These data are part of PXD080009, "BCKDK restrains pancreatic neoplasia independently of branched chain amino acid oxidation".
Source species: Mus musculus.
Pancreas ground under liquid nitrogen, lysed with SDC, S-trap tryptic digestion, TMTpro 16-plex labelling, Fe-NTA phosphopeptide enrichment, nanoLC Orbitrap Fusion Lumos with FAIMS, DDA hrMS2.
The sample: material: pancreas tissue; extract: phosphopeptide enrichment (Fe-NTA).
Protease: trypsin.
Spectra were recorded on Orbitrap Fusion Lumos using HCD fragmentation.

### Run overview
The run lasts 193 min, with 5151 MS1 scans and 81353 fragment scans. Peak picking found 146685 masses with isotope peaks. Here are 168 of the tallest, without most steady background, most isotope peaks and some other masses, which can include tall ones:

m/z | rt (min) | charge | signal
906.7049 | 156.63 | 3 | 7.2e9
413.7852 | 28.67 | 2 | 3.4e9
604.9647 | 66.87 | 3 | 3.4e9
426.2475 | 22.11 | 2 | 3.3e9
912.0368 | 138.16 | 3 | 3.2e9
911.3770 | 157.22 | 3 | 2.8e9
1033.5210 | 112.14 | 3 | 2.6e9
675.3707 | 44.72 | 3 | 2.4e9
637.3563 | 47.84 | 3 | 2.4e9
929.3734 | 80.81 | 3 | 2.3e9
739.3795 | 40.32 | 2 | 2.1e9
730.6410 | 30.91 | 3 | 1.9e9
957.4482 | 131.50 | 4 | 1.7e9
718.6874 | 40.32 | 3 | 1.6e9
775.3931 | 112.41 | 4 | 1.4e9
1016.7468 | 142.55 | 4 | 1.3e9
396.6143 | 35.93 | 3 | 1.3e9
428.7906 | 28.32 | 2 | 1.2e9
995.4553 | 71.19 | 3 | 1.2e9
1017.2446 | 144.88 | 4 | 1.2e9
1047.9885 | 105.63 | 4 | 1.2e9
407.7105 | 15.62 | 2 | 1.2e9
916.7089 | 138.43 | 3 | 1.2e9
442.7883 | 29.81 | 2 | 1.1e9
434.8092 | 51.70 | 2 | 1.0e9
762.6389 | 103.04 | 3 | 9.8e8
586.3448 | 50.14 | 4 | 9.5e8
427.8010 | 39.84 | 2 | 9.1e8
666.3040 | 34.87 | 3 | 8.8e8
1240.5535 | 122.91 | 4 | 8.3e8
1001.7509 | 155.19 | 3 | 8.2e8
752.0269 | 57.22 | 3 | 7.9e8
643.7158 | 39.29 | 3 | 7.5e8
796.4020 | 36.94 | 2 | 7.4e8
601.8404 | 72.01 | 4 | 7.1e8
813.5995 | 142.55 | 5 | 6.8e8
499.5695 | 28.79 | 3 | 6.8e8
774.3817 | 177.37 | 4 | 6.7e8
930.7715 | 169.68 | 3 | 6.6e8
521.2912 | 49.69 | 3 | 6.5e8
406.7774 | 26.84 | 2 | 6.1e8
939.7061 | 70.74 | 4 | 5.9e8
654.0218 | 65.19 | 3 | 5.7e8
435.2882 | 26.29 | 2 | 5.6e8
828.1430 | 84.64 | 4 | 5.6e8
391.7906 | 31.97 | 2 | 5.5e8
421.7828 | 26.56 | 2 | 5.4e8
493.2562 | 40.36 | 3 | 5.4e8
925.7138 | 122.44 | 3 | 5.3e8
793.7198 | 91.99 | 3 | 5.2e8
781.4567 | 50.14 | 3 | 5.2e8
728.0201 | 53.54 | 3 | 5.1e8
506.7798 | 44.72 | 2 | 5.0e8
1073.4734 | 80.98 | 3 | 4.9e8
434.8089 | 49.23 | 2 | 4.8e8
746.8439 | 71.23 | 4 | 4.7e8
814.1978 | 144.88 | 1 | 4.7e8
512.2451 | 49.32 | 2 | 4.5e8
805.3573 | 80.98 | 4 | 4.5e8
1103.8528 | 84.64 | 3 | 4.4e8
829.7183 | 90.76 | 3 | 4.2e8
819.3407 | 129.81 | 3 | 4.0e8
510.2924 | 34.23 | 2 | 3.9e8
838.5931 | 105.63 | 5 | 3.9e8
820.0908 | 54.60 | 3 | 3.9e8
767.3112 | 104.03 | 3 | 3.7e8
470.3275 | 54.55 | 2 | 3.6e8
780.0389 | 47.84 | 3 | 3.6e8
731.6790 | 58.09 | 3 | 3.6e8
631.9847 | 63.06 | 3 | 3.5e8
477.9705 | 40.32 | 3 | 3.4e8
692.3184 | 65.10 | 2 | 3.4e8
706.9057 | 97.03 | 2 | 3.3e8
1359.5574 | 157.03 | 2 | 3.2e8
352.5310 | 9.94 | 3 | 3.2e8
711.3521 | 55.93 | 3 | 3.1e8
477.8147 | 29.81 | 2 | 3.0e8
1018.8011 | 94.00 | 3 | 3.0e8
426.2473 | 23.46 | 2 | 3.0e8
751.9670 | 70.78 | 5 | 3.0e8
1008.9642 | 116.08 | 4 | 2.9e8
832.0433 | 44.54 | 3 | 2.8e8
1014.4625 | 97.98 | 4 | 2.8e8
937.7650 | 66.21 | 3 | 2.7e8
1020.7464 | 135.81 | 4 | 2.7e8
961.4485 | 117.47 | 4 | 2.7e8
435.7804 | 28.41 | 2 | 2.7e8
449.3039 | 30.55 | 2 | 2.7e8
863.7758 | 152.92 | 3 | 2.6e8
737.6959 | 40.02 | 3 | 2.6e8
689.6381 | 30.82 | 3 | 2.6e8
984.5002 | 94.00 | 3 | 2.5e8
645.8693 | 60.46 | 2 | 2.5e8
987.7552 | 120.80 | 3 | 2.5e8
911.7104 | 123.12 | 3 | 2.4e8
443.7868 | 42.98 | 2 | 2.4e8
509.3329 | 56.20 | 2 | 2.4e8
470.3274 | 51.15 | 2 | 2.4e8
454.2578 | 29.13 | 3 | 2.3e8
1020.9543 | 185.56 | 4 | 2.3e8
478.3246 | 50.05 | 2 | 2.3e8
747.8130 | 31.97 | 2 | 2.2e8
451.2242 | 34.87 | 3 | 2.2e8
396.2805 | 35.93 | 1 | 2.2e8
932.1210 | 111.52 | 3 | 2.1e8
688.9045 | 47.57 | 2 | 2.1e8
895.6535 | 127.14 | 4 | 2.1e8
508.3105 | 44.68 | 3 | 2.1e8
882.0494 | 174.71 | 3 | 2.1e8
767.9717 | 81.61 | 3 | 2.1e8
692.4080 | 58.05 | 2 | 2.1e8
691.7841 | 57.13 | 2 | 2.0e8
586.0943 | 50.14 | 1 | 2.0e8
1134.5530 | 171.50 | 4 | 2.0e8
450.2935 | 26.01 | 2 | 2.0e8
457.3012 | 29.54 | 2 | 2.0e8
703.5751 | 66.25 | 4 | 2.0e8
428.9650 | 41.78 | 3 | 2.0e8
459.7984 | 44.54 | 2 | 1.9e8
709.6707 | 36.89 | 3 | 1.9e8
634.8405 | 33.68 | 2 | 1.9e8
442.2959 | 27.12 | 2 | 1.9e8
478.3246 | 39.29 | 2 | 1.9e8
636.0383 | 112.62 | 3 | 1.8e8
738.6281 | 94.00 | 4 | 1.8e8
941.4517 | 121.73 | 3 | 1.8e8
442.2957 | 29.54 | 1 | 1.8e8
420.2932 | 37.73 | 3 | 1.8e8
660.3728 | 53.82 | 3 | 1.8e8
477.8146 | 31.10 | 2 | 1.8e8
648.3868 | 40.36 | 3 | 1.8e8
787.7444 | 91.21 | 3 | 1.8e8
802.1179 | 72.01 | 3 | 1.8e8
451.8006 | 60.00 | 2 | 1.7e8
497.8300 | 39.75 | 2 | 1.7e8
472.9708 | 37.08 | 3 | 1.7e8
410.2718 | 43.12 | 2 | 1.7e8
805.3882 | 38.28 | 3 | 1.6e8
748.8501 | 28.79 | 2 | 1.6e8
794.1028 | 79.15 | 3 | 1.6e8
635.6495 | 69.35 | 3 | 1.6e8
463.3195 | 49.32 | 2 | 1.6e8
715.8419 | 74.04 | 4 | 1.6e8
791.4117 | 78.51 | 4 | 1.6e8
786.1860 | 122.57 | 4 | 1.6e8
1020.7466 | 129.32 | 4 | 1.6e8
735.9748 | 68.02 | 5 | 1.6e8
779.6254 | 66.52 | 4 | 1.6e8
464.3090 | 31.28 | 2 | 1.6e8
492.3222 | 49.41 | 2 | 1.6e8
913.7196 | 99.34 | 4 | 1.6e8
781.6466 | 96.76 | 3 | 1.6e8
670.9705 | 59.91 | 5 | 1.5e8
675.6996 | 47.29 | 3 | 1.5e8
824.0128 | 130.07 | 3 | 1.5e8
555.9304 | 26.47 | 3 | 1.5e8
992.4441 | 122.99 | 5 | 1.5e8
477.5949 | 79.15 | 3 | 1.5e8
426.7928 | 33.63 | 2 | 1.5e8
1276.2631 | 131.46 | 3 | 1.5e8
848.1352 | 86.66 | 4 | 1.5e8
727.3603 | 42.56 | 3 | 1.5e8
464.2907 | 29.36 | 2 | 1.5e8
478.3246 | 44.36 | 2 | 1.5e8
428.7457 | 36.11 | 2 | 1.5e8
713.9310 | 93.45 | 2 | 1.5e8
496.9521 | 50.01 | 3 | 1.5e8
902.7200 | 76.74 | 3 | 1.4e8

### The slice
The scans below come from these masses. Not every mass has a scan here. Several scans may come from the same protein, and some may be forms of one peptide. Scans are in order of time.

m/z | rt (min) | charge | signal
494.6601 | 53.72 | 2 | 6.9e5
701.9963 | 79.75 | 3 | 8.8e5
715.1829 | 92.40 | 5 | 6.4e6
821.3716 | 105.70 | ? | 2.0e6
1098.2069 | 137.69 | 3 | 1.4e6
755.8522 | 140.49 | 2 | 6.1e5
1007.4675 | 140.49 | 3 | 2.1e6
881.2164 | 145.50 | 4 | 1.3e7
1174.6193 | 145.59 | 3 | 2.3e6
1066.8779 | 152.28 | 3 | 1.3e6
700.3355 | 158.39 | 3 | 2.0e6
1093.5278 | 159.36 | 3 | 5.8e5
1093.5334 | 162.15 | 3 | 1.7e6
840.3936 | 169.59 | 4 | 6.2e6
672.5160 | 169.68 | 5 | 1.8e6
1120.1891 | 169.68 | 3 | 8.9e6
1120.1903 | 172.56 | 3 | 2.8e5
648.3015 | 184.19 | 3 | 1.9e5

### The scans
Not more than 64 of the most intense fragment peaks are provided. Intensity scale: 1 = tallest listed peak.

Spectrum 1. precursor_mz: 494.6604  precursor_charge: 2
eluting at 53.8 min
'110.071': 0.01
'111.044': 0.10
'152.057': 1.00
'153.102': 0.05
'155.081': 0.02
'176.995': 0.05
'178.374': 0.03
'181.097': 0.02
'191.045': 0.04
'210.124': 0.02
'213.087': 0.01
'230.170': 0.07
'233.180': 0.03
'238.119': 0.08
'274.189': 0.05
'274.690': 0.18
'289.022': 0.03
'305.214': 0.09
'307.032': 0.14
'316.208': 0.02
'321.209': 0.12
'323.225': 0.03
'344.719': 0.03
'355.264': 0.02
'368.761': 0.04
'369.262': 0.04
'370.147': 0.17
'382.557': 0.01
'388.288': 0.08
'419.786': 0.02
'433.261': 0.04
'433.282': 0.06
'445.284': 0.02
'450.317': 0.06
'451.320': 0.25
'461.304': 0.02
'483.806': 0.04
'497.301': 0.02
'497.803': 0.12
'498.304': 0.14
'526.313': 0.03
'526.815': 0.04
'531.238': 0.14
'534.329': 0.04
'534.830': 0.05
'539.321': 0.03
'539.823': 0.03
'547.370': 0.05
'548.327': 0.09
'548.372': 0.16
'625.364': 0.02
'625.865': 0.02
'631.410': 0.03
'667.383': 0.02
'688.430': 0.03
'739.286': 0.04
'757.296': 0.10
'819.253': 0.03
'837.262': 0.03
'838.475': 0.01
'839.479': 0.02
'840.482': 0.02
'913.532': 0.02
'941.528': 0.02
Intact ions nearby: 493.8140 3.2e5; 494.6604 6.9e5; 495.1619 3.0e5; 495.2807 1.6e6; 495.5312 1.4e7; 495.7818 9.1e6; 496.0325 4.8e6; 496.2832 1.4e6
Identified fragments: none
Ranked matches: none found

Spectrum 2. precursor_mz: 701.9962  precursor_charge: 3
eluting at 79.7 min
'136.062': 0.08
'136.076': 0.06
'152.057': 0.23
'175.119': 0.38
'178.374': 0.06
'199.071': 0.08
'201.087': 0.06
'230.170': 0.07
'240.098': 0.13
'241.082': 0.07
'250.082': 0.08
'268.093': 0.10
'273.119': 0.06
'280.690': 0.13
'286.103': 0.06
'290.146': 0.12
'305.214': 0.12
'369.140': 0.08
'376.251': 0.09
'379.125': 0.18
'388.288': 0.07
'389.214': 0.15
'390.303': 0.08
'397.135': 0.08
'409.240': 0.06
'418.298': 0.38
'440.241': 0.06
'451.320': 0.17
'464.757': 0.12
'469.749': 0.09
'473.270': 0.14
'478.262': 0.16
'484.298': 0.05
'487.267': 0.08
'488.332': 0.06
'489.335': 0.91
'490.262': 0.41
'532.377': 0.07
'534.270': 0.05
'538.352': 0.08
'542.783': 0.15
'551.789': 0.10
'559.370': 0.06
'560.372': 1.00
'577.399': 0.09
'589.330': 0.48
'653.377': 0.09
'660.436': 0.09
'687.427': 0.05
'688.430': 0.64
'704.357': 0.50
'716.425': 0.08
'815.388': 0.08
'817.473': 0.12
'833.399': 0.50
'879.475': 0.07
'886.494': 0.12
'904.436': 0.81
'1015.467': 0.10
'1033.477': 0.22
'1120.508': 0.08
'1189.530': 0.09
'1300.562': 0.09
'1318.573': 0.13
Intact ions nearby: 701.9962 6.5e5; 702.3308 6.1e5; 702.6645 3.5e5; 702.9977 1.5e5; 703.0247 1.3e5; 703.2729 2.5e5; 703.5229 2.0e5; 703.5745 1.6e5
Identified fragments:
175.119  y1+
201.087  internal-EA
273.119  y2-NH3+
290.146  y2+
305.214  intact tag
389.214  y3+
390.303  a1+
418.298  b1+
489.335  b2+
490.262  y4+
532.377  a3+
560.372  b3+
589.330  y5+
660.436  a4+
688.430  b4+
704.357  y6+
815.388  y7-H2O+
817.473  b5+
833.399  y7+
886.494  b6-H3PO4+
904.436  y8+
1015.467  y9-H2O+
1033.477  y9+
1120.508  y10+
1189.530  y11-H3PO4+
1318.573  y12-H3PO4+
Ranked matches:
- [+304.2071]-LAAQES[+79.9663]SEAEDVTVDR [85%]
- [+304.2071]-LAAQESS[+79.9663]EAEDVTVDR [15%]
From: WASH complex subunit 2 (Washc2, Q6PGL7)

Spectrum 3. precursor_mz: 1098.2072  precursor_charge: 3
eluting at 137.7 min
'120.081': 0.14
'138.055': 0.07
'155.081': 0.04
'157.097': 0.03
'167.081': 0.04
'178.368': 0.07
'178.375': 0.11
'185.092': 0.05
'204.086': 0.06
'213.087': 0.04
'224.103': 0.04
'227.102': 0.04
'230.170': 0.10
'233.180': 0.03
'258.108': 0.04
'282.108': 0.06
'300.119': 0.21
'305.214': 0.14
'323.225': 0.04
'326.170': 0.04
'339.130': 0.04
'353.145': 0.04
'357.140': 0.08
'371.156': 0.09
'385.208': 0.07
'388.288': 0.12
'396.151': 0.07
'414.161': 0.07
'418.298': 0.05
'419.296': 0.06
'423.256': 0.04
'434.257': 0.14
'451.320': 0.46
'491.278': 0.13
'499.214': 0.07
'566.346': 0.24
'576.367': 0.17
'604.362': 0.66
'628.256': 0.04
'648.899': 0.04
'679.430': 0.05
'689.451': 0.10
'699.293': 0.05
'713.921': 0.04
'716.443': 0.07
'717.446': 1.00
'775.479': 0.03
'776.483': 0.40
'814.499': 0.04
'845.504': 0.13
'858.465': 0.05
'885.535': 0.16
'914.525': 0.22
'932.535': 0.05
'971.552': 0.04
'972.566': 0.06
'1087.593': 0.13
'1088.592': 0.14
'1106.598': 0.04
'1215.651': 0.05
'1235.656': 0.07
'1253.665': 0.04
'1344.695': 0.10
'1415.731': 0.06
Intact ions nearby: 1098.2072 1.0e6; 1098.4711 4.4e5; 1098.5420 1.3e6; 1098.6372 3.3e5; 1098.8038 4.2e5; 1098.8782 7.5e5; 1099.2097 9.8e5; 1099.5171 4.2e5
Identified fragments:
120.081  imm(F)
155.081  internal-GP
157.097  internal-PS-CO
167.081  internal-PS-H2O
185.092  internal-PS
258.108  internal-QE
282.108  internal-PSD-H2O
300.119  internal-PSD
305.214  intact tag
326.170  internal-PLD
357.140  internal-GPSD
371.156  internal-PASD
423.256  y5-H3PO4++
434.257  b1+
451.320  y1+
491.278  b2+
499.214  internal-PASDQ
566.346  y2+
576.367  a3+
604.362  b3+
628.256  internal-PASDQE
679.430  y3+
689.451  a4+
717.446  b4+
776.483  y4+
814.499  b5+
845.504  y5-H3PO4+
885.535  b6+
932.535  y6-H3PO4+
972.566  b7+
1087.593  b8+
1088.592  b8+ 13C
1106.598  y8-H3PO4+
1215.651  b9+
1253.665  y9-H3PO4+
1344.695  b10+
1415.731  b11+
Ranked matches:
- [+304.2071]-EGLLPASDQEAGGPSDIFSSSS[+79.9663]PLDK[+304.2071] [98%]
From: WASH complex subunit 2 (Washc2, Q6PGL7)

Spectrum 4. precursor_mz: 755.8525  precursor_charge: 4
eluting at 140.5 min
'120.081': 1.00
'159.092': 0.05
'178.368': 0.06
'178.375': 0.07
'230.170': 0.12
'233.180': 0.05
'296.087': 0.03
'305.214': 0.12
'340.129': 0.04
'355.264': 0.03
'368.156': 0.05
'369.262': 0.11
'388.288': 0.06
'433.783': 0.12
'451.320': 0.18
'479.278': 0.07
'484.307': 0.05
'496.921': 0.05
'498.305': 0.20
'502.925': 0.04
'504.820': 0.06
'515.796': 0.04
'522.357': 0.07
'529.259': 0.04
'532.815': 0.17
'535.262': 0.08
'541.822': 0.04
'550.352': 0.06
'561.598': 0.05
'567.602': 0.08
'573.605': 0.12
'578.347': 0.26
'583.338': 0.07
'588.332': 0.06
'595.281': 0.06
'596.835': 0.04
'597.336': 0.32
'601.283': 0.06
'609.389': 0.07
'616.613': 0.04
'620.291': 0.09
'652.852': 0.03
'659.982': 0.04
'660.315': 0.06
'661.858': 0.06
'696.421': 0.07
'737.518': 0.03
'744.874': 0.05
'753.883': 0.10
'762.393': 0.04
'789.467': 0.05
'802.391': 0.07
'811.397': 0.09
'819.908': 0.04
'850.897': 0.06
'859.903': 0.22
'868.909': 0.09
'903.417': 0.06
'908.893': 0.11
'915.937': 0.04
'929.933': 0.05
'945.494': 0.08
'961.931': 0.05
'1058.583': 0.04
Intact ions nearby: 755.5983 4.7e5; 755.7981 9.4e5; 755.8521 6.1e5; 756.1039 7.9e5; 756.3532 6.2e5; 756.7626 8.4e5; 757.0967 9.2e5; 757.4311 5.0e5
Identified fragments:
120.081  imm(F)
305.214  intact tag
451.320  y1+
479.278  b2+
522.357  y2+
550.352  a3+
578.347  b3+
609.389  y3+
696.421  y4+
945.494  b8-H3PO4+
1058.583  b9-H3PO4+
Ranked matches:
- [+304.2071]-SSVPSGGS[+79.9663]LFGDDEDDDLFSSAK[+304.2071] [50%]
- [+304.2071]-SSVPS[+79.9663]GGSLFGDDEDDDLFSSAK[+304.2071] [35%]
From: WASH complex subunit 2 (Washc2, Q6PGL7)

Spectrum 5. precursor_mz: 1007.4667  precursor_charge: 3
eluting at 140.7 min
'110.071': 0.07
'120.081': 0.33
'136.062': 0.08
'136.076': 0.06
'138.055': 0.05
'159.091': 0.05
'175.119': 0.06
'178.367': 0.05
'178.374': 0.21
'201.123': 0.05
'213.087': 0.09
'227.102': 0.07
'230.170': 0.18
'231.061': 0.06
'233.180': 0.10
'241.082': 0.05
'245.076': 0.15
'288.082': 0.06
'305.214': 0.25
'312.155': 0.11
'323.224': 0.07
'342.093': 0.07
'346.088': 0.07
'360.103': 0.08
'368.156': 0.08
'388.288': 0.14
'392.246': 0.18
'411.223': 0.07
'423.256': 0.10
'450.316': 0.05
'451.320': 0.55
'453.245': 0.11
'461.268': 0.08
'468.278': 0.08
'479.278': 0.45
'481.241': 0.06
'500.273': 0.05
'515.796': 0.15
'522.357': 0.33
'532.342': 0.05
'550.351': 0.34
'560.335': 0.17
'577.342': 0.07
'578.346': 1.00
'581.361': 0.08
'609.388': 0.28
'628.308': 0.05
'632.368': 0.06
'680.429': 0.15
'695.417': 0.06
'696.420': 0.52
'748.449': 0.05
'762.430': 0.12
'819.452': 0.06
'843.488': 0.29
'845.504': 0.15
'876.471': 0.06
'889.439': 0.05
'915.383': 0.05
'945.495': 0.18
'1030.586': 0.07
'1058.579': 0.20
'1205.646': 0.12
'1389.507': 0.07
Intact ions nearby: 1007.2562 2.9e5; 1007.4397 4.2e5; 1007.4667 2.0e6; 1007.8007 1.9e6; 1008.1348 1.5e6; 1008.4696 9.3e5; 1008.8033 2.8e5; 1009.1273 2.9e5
Identified fragments:
120.081  imm(F)
231.061  internal-DD
245.076  internal-DE
288.082  internal-GDD
305.214  intact tag
342.093  internal-DDE-H2O
346.088  internal-DDD
360.103  internal-DDE
392.246  b1+
451.320  y1+
461.268  b2-H2O+
479.278  b2+
522.357  y2+
550.351  a3+
560.335  b3-H2O+
578.346  b3+
609.388  y3+
696.420  y4+
762.430  b5+
819.452  b6+
843.488  y5+
876.471  b7+
945.495  b8-H3PO4+
1058.579  b9-H3PO4+
1205.646  b10-H3PO4+
Ranked matches:
- [+304.2071]-SSVPSGGS[+79.9663]LFGDDEDDDLFSSAK[+304.2071] [99%]
From: WASH complex subunit 2 (Washc2, Q6PGL7)

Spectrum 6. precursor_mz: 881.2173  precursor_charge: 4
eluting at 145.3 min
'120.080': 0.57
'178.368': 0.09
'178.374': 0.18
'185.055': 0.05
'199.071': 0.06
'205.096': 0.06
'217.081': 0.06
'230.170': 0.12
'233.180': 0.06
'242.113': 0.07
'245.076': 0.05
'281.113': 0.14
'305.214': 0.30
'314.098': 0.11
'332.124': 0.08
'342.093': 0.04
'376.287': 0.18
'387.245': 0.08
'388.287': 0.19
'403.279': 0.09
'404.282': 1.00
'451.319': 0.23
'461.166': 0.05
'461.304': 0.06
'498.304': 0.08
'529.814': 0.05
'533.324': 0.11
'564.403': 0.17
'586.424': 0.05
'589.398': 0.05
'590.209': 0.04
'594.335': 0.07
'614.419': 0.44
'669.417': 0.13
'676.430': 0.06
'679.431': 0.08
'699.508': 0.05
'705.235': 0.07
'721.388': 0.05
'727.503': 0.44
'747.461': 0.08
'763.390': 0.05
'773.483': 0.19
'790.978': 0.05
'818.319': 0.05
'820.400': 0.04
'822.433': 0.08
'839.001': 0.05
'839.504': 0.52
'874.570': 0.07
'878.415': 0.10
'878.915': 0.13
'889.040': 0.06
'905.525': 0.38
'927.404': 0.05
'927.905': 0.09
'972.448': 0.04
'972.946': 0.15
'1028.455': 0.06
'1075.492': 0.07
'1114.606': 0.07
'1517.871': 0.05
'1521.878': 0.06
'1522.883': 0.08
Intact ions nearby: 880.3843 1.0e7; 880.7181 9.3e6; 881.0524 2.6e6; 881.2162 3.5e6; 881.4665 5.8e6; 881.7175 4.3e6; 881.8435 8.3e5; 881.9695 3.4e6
Identified fragments:
120.080  imm(F)
199.071  internal-SE-H2O
217.081  internal-SE
242.113  internal-PSG
245.076  internal-DE
305.214  intact tag
376.287  a1+
404.282  b1+
451.319  y1+
564.403  y2+
586.424  a3+
589.398  internal-GVK[+304.2071]
614.419  b3+
669.417  y6++
676.430  internal-SGVK[+304.2071]
679.431  y3+
699.508  a4+
727.503  b4+
747.461  y8++
773.483  internal-PSGVK[+304.2071]
790.978  y9++
839.504  y10++
874.570  b5+
889.040  y11++
905.525  y5+
Ranked matches:
- [+304.2071]-VPLLFS[+79.9663]DEEDSEVPSGVK[+304.2071]PEDLK[+304.2071] [95%]
From: WASH complex subunit 2 (Washc2, Q6PGL7)

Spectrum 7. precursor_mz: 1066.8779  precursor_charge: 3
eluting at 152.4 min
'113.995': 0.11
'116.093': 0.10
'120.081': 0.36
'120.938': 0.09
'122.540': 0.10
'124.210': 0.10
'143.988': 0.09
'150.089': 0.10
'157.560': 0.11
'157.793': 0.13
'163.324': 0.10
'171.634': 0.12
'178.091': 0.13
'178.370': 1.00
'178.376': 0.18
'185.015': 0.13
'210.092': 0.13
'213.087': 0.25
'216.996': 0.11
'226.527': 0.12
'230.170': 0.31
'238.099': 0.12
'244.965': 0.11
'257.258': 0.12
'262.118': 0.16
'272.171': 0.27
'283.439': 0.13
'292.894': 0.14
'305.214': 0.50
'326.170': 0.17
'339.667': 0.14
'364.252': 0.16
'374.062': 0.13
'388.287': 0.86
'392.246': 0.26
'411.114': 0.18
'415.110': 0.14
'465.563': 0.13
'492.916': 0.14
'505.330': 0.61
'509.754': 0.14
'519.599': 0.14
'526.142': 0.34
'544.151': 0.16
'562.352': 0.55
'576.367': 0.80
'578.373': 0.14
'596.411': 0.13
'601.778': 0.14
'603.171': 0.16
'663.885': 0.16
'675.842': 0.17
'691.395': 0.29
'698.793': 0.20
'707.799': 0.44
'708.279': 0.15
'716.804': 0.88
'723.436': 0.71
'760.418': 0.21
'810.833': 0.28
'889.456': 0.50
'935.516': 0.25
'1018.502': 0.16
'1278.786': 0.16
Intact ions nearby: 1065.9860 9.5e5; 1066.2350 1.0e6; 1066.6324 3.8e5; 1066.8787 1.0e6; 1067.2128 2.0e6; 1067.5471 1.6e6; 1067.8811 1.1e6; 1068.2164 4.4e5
Identified fragments:
120.081  imm(F)
272.171  y2+
305.214  intact tag
326.170  internal-PDL
364.252  a1+
392.246  b1+
505.330  b2+
576.367  b3+
723.436  b4+
935.516  b6+
1278.786  y8+
Ranked matches:
- [+304.2071]-SLAFPDLS[+79.9663]EGSSTEDLFQSVK[+304.2071]PR [50%]
- [+304.2071]-SLAFPDLSEGS[+79.9663]STEDLFQSVK[+304.2071]PR [15%]
- [+304.2071]-SLAFPDLSEGSS[+79.9663]TEDLFQSVK[+304.2071]PR [15%]
- [+304.2071]-SLAFPDLSEGSST[+79.9663]EDLFQSVK[+304.2071]PR [5%]
From: WASH complex subunit 2 (Washc2, Q6PGL7)

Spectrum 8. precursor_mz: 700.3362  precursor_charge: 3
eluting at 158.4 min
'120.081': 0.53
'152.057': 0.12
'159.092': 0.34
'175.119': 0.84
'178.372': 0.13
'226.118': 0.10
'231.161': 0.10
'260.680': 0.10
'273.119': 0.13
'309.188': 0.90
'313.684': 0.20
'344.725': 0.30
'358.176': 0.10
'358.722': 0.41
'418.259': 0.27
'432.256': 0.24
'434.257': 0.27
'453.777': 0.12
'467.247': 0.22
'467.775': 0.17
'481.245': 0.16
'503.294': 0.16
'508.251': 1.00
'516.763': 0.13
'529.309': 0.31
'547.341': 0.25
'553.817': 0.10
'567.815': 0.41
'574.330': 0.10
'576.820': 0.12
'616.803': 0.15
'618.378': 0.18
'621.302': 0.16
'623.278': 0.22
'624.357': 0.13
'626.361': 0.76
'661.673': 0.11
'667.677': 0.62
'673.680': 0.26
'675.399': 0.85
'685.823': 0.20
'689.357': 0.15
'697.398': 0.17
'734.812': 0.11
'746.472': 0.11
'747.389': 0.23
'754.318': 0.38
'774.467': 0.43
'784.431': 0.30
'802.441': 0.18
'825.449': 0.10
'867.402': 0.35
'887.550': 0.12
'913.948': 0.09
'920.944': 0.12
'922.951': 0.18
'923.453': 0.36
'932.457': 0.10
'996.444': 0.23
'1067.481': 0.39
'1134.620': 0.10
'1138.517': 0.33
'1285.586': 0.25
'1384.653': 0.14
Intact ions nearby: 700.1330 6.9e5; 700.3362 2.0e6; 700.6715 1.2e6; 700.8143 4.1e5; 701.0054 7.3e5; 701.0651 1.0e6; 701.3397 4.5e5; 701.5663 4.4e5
Identified fragments:
120.081  imm(F)
175.119  y1+
231.161  b1++
273.119  y2-NH3+
309.188  b3-H3PO4++
358.176  b3++
358.722  b4-H3PO4++
432.256  b5-H3PO4++
467.775  b6-H3PO4++
481.245  b5++
503.294  b7-H3PO4++
508.251  y4+
516.763  b6++
567.815  b8-H3PO4++
616.803  b8++
623.278  y5+
624.357  b9-H3PO4++
667.677  prec-H3PO4+++
747.389  b11-H3PO4++
754.318  y6+
867.402  y7+
913.948  b14-H3PO4++
996.444  y8+
1067.481  y9+
1134.620  b8-H3PO4+
1138.517  y10+
1285.586  y11+
1384.653  y12+
Ranked matches:
- [+304.2071]-RSS[+79.9663]VFAAEIMDAFDR [85%]
- [+304.2071]-RS[+79.9663]SVFAAEIMDAFDR [15%]
From: Bcl-2-related ovarian killer protein (Bok, O35425)

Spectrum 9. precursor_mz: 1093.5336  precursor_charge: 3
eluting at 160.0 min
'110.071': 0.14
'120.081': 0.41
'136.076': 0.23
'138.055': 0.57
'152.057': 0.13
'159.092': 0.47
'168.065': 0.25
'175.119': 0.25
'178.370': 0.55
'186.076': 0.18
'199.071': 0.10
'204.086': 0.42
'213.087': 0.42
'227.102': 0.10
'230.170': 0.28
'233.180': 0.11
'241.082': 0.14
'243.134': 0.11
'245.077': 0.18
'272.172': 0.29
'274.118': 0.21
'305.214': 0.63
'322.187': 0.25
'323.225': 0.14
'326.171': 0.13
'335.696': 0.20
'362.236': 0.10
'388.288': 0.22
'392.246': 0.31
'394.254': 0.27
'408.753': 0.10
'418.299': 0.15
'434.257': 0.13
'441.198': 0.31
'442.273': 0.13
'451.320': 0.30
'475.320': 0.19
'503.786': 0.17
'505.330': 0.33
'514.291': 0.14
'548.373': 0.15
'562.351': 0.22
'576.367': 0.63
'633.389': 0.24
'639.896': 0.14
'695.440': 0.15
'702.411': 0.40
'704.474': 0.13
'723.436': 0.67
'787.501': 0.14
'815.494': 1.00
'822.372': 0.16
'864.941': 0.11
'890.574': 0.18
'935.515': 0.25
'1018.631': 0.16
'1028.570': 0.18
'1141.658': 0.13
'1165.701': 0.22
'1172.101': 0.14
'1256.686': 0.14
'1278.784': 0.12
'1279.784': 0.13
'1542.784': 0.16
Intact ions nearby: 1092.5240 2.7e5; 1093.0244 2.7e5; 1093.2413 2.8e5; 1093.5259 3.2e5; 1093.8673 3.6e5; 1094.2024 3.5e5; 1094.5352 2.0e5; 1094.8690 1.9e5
Identified fragments:
120.081  imm(F)
175.119  y1+
272.172  y2+
305.214  intact tag
326.171  internal-PDL
392.246  b1+
505.330  b2+
548.373  a3+
576.367  b3+
639.896  y8++
695.440  a4+
704.474  y3+
723.436  b4+
890.574  y5+
935.515  b6+
1018.631  y6+
1165.701  y7+
1278.784  y8+
1279.784  y8+ 13C
Ranked matches:
- [+304.2071]-SLAFPDLS[+79.9663]EGS[+79.9663]STEDLFQSVK[+304.2071]PR [35%]
- [+304.2071]-SLAFPDLS[+79.9663]EGSS[+79.9663]TEDLFQSVK[+304.2071]PR [30%]
- [+304.2071]-SLAFPDLS[+79.9663]EGSST[+79.9663]EDLFQSVK[+304.2071]PR [15%]
- [+304.2071]-SLAFPDLSEGS[+79.9663]S[+79.9663]TEDLFQSVK[+304.2071]PR [10%]
From: WASH complex subunit 2 (Washc2, Q6PGL7)

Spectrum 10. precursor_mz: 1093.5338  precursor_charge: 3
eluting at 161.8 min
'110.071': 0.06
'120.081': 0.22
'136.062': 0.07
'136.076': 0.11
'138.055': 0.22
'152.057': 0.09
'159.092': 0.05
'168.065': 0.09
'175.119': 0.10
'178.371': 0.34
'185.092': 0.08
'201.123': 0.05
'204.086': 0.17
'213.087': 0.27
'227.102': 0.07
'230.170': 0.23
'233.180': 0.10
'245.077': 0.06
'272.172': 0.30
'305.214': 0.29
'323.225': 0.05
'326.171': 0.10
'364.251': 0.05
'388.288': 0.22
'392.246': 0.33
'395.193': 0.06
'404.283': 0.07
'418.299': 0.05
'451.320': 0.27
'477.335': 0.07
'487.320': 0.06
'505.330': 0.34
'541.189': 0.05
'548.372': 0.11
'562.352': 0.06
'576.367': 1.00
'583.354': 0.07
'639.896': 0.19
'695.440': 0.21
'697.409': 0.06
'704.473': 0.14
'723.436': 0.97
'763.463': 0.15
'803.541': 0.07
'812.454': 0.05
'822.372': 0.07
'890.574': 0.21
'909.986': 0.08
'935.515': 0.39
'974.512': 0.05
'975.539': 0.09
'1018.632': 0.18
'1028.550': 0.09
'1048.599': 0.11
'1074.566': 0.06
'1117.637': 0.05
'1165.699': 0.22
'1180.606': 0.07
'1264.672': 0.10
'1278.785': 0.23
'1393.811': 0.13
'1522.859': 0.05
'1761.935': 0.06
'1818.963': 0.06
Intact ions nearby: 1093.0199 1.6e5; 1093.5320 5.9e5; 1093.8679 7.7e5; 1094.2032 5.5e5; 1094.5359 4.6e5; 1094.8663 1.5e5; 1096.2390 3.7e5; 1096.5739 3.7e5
Identified fragments:
120.081  imm(F)
175.119  y1+
185.092  internal-PD-CO
201.123  internal-LS
213.087  internal-PD
245.077  internal-ED
272.172  y2+
305.214  intact tag
326.171  internal-PDL
364.251  a1+
392.246  b1+
477.335  a2+
487.320  b2-H2O+
505.330  b2+
548.372  a3+
576.367  b3+
583.354  y7++
639.896  y8++
695.440  a4+
697.409  y9++
704.473  y3+
723.436  b4+
803.541  y4+
812.454  y11++
890.574  y5+
935.515  b6+
1018.632  y6+
1048.599  b7+
1165.699  y7+
1264.672  b9+
1278.785  y8+
1393.811  y9+
1522.859  y10+
Ranked matches:
- [+304.2071]-SLAFPDLSEGS[+79.9663]S[+79.9663]TEDLFQSVK[+304.2071]PR [65%]
- [+304.2071]-SLAFPDLS[+79.9663]EGS[+79.9663]STEDLFQSVK[+304.2071]PR [10%]
- [+304.2071]-SLAFPDLS[+79.9663]EGSS[+79.9663]TEDLFQSVK[+304.2071]PR [10%]
From: WASH complex subunit 2 (Washc2, Q6PGL7)

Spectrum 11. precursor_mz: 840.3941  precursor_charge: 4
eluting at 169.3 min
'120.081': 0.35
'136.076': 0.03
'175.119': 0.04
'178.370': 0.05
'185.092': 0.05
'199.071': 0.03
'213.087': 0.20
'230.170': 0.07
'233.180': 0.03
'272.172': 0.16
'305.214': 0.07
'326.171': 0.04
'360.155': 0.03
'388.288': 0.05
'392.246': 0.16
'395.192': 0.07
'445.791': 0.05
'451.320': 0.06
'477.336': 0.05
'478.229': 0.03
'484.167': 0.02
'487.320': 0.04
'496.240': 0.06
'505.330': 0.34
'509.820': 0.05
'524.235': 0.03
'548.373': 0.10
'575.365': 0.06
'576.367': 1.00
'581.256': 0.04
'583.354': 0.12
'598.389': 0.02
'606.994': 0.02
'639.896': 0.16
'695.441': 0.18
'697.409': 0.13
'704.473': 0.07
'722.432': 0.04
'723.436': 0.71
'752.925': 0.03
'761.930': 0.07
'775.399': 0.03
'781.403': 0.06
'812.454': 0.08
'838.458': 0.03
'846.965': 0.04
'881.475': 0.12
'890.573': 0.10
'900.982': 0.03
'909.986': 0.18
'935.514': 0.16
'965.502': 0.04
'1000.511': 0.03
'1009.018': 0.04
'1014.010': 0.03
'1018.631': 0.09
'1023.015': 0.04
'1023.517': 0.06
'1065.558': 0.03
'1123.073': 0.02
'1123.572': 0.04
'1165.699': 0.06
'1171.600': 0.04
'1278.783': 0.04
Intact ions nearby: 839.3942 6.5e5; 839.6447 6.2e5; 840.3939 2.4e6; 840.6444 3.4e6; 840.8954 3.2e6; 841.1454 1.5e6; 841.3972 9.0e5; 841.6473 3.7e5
Identified fragments:
120.081  imm(F)
175.119  y1+
185.092  internal-PD-CO
213.087  internal-PD
272.172  y2+
305.214  intact tag
326.171  internal-PDL
360.155  internal-FPD
392.246  b1+
445.791  y5++
477.336  a2+
487.320  b2-H2O+
505.330  b2+
509.820  y6++
548.373  a3+
576.367  b3+
583.354  y7++
639.896  y8++
695.441  a4+
697.409  y9++
704.473  y3+
723.436  b4+
752.925  y10-H2O++
761.930  y10++
812.454  y11++
846.965  y12-H3PO4++
890.573  y5+
935.514  b6+
1018.631  y6+
1165.699  y7+
1278.783  y8+
Ranked matches:
- [+304.2071]-SLAFPDLS[+79.9663]EGS[+79.9663]S[+79.9663]TEDLFQSVK[+304.2071]PR [90%]
- [+304.2071]-SLAFPDLS[+79.9663]EGS[+79.9663]ST[+79.9663]EDLFQSVK[+304.2071]PR [5%]
From: WASH complex subunit 2 (Washc2, Q6PGL7)

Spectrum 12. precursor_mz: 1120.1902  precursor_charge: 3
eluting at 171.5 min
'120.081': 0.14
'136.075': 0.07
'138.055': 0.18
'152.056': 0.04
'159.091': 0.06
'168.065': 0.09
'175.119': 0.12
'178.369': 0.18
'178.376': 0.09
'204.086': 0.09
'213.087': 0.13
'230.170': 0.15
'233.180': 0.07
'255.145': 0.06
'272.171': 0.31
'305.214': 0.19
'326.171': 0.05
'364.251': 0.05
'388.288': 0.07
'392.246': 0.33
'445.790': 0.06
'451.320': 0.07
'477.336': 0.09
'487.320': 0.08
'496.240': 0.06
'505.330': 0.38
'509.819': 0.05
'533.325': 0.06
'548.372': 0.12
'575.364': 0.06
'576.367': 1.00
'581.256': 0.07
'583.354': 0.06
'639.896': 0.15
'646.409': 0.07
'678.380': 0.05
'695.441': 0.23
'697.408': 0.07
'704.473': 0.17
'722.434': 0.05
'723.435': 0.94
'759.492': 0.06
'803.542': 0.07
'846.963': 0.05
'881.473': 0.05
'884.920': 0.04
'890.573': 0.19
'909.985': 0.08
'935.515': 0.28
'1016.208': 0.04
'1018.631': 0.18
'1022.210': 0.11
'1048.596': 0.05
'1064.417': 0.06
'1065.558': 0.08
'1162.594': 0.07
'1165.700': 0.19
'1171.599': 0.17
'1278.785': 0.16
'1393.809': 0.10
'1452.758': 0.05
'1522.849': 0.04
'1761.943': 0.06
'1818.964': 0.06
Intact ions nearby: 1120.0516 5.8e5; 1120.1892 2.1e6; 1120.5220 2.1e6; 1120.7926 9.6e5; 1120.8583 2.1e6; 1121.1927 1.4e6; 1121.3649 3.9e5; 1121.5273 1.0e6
The same neutral mass as scan 11, in a different charge state, but 2 min later. Shared peaks include that scan's y5++, y6+, y6++, y7+, y7++, y8+, y8++ and y9++.
Identified fragments:
120.081  imm(F)
175.119  y1+
213.087  internal-PD
255.145  y2-NH3+
272.171  y2+
305.214  intact tag
326.171  internal-PDL
364.251  a1+
392.246  b1+
445.790  y5++
477.336  a2+
487.320  b2-H2O+
505.330  b2+
509.819  y6++
548.372  a3+
576.367  b3+
583.354  y7++
639.896  y8++
695.441  a4+
697.408  y9++
704.473  y3+
723.435  b4+
803.542  y4+
846.963  y12-H3PO4++
890.573  y5+
935.515  b6+
1018.631  y6+
1048.596  b7+
1165.700  y7+
1278.785  y8+
1393.809  y9+
1522.849  y10+
Ranked matches:
- [+304.2071]-SLAFPDLS[+79.9663]EGS[+79.9663]S[+79.9663]TEDLFQSVK[+304.2071]PR [60%]
- [+304.2071]-SLAFPDLS[+79.9663]EGS[+79.9663]ST[+79.9663]EDLFQSVK[+304.2071]PR [30%]
From: WASH complex subunit 2 (Washc2, Q6PGL7)

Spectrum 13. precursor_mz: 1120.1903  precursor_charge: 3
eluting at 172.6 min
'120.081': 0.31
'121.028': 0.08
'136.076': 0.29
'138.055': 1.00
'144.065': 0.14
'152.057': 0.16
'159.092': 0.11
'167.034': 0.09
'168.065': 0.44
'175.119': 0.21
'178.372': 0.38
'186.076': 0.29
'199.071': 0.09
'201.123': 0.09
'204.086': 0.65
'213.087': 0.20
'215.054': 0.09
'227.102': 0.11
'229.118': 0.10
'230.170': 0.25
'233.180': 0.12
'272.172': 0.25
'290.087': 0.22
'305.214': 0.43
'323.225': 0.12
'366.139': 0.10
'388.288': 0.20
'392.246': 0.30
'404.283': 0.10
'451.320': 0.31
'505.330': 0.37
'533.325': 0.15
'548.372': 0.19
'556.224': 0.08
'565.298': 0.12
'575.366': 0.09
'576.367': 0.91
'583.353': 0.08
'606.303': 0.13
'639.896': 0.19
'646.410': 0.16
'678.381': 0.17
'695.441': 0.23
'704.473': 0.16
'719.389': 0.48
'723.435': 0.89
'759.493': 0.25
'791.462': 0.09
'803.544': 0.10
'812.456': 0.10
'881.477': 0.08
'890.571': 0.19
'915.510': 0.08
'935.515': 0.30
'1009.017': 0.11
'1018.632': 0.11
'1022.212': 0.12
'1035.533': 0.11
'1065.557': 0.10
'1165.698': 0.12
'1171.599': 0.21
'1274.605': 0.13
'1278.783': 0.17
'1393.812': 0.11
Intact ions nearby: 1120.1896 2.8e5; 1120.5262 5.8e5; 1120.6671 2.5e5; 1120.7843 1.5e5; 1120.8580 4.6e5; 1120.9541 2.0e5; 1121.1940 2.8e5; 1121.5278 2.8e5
The same neutral mass as scan 11, in a different charge state, but 3 min later. Shared peaks include that scan's y3+, y5+, y6+, y7+, y7++, y8+, y8++ and y11++.
Identified fragments:
120.081  imm(F)
175.119  y1+
272.172  y2+
305.214  intact tag
392.246  b1+
505.330  b2+
548.372  a3+
576.367  b3+
583.353  y7++
639.896  y8++
695.441  a4+
704.473  y3+
723.435  b4+
803.544  y4+
812.456  y11++
890.571  y5+
935.515  b6+
1018.632  y6+
1165.698  y7+
1278.783  y8+
1393.812  y9+
Ranked matches:
- [+304.2071]-SLAFPDLS[+79.9663]EGS[+79.9663]S[+79.9663]TEDLFQSVK[+304.2071]PR [80%]
- [+304.2071]-SLAFPDLS[+79.9663]EGS[+79.9663]ST[+79.9663]EDLFQSVK[+304.2071]PR [5%]
- [+304.2071]-SLAFPDLS[+79.9663]EGSS[+79.9663]T[+79.9663]EDLFQSVK[+304.2071]PR [5%]
From: WASH complex subunit 2 (Washc2, Q6PGL7)

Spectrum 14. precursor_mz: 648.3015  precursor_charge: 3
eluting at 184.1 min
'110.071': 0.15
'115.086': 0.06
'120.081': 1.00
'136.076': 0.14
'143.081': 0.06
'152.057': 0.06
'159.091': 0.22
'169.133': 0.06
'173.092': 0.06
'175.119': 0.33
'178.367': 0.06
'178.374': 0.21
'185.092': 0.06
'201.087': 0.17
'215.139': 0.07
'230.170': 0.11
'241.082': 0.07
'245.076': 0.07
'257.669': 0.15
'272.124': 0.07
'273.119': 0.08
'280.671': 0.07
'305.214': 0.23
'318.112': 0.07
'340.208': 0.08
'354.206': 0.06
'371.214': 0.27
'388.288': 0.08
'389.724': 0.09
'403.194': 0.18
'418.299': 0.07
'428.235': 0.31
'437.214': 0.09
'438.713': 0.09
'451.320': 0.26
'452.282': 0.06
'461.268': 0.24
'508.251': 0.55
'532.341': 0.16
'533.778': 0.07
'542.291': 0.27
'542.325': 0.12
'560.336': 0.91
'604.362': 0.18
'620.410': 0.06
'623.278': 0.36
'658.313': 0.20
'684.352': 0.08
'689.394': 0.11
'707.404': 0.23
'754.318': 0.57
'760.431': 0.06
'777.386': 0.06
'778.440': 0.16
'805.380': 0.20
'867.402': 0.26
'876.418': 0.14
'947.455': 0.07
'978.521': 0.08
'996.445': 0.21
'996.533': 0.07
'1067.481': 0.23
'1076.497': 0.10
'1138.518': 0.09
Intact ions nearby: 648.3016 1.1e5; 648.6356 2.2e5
Compared with scan 8, this peptide measures about 156.10 Da lighter. Recurring here: scan 8's y1+, y4+, y5+, y6+, y7+, y8+, y9+ and y10+.
Identified fragments:
115.086  internal-AA-CO
120.081  imm(F)
143.081  internal-AA
173.092  internal-AE-CO
175.119  y1+
201.087  internal-AE
272.124  internal-AAE
273.119  y2-NH3+
305.214  intact tag
318.112  internal-MDA
437.214  y3+
461.268  b2-H3PO4+
508.251  y4+
560.336  b3-H3PO4+
623.278  y5+
658.313  b3+
707.404  b4-H3PO4+
754.318  y6+
777.386  a4+
778.440  b5-H3PO4+
805.380  b4+
867.402  y7+
876.418  b5+
947.455  b6+
978.521  b7-H3PO4+
996.445  y8+
1067.481  y9+
1076.497  b7+
1138.518  y10+
Ranked matches:
- [+304.2071]-SS[+79.9663]VFAAEIMDAFDR [60%]
- [+304.2071]-S[+79.9663]SVFAAEIMDAFDR [40%]
From: Bcl-2-related ovarian killer protein (Bok, O35425)

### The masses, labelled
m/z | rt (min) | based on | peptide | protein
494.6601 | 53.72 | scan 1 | unlabelled | -
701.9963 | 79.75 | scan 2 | [+304.2071]-LAAQES[+79.9663]SEAEDVTVDR (site uncertain) | Washc2
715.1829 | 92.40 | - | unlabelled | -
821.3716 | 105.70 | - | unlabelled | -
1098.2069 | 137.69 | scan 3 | [+304.2071]-EGLLPASDQEAGGPSDIFSSSS[+79.9663]PLDK[+304.2071] | Washc2
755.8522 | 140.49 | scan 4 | [+304.2071]-SSVPSGGS[+79.9663]LFGDDEDDDLFSSAK[+304.2071] (site uncertain) | Washc2
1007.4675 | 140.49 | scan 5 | [+304.2071]-SSVPSGGS[+79.9663]LFGDDEDDDLFSSAK[+304.2071] | Washc2
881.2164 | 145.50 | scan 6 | [+304.2071]-VPLLFS[+79.9663]DEEDSEVPSGVK[+304.2071]PEDLK[+304.2071] | Washc2
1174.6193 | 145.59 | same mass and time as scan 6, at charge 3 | [+304.2071]-VPLLFS[+79.9663]DEEDSEVPSGVK[+304.2071]PEDLK[+304.2071] | Washc2
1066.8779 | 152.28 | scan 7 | [+304.2071]-SLAFPDLS[+79.9663]EGSSTEDLFQSVK[+304.2071]PR (site uncertain) | Washc2
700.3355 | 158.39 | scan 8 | [+304.2071]-RSS[+79.9663]VFAAEIMDAFDR (site uncertain) | Bok
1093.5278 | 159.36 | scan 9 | [+304.2071]-SLAFPDLS[+79.9663]EGS[+79.9663]STEDLFQSVK[+304.2071]PR (site uncertain) | Washc2
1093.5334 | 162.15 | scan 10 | [+304.2071]-SLAFPDLSEGS[+79.9663]S[+79.9663]TEDLFQSVK[+304.2071]PR (site uncertain) | Washc2
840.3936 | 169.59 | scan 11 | [+304.2071]-SLAFPDLS[+79.9663]EGS[+79.9663]S[+79.9663]TEDLFQSVK[+304.2071]PR (site uncertain) | Washc2
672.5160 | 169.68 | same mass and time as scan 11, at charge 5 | [+304.2071]-SLAFPDLS[+79.9663]EGS[+79.9663]S[+79.9663]TEDLFQSVK[+304.2071]PR (site uncertain) | Washc2
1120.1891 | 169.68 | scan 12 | [+304.2071]-SLAFPDLS[+79.9663]EGS[+79.9663]S[+79.9663]TEDLFQSVK[+304.2071]PR (site uncertain) | Washc2
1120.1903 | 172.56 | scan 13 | [+304.2071]-SLAFPDLS[+79.9663]EGS[+79.9663]S[+79.9663]TEDLFQSVK[+304.2071]PR (site uncertain) | Washc2
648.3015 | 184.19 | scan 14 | [+304.2071]-SS[+79.9663]VFAAEIMDAFDR (site uncertain) | Bok

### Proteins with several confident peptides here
- Scans 2, 3, 4, 5, 6, 7, 9, 10, 11, 12 and 13: 5 peptides of WASH complex subunit 2 (Washc2, Q6PGL7). These scans cover residues 718-740, 762-787, 866-888, 1043-1058 and 1162-1184 of its 1334 residues.
- Scans 8 and 14: 2 peptides of Bcl-2-related ovarian killer protein (Bok, O35425). These scans cover residues 6-20 of its 213 residues.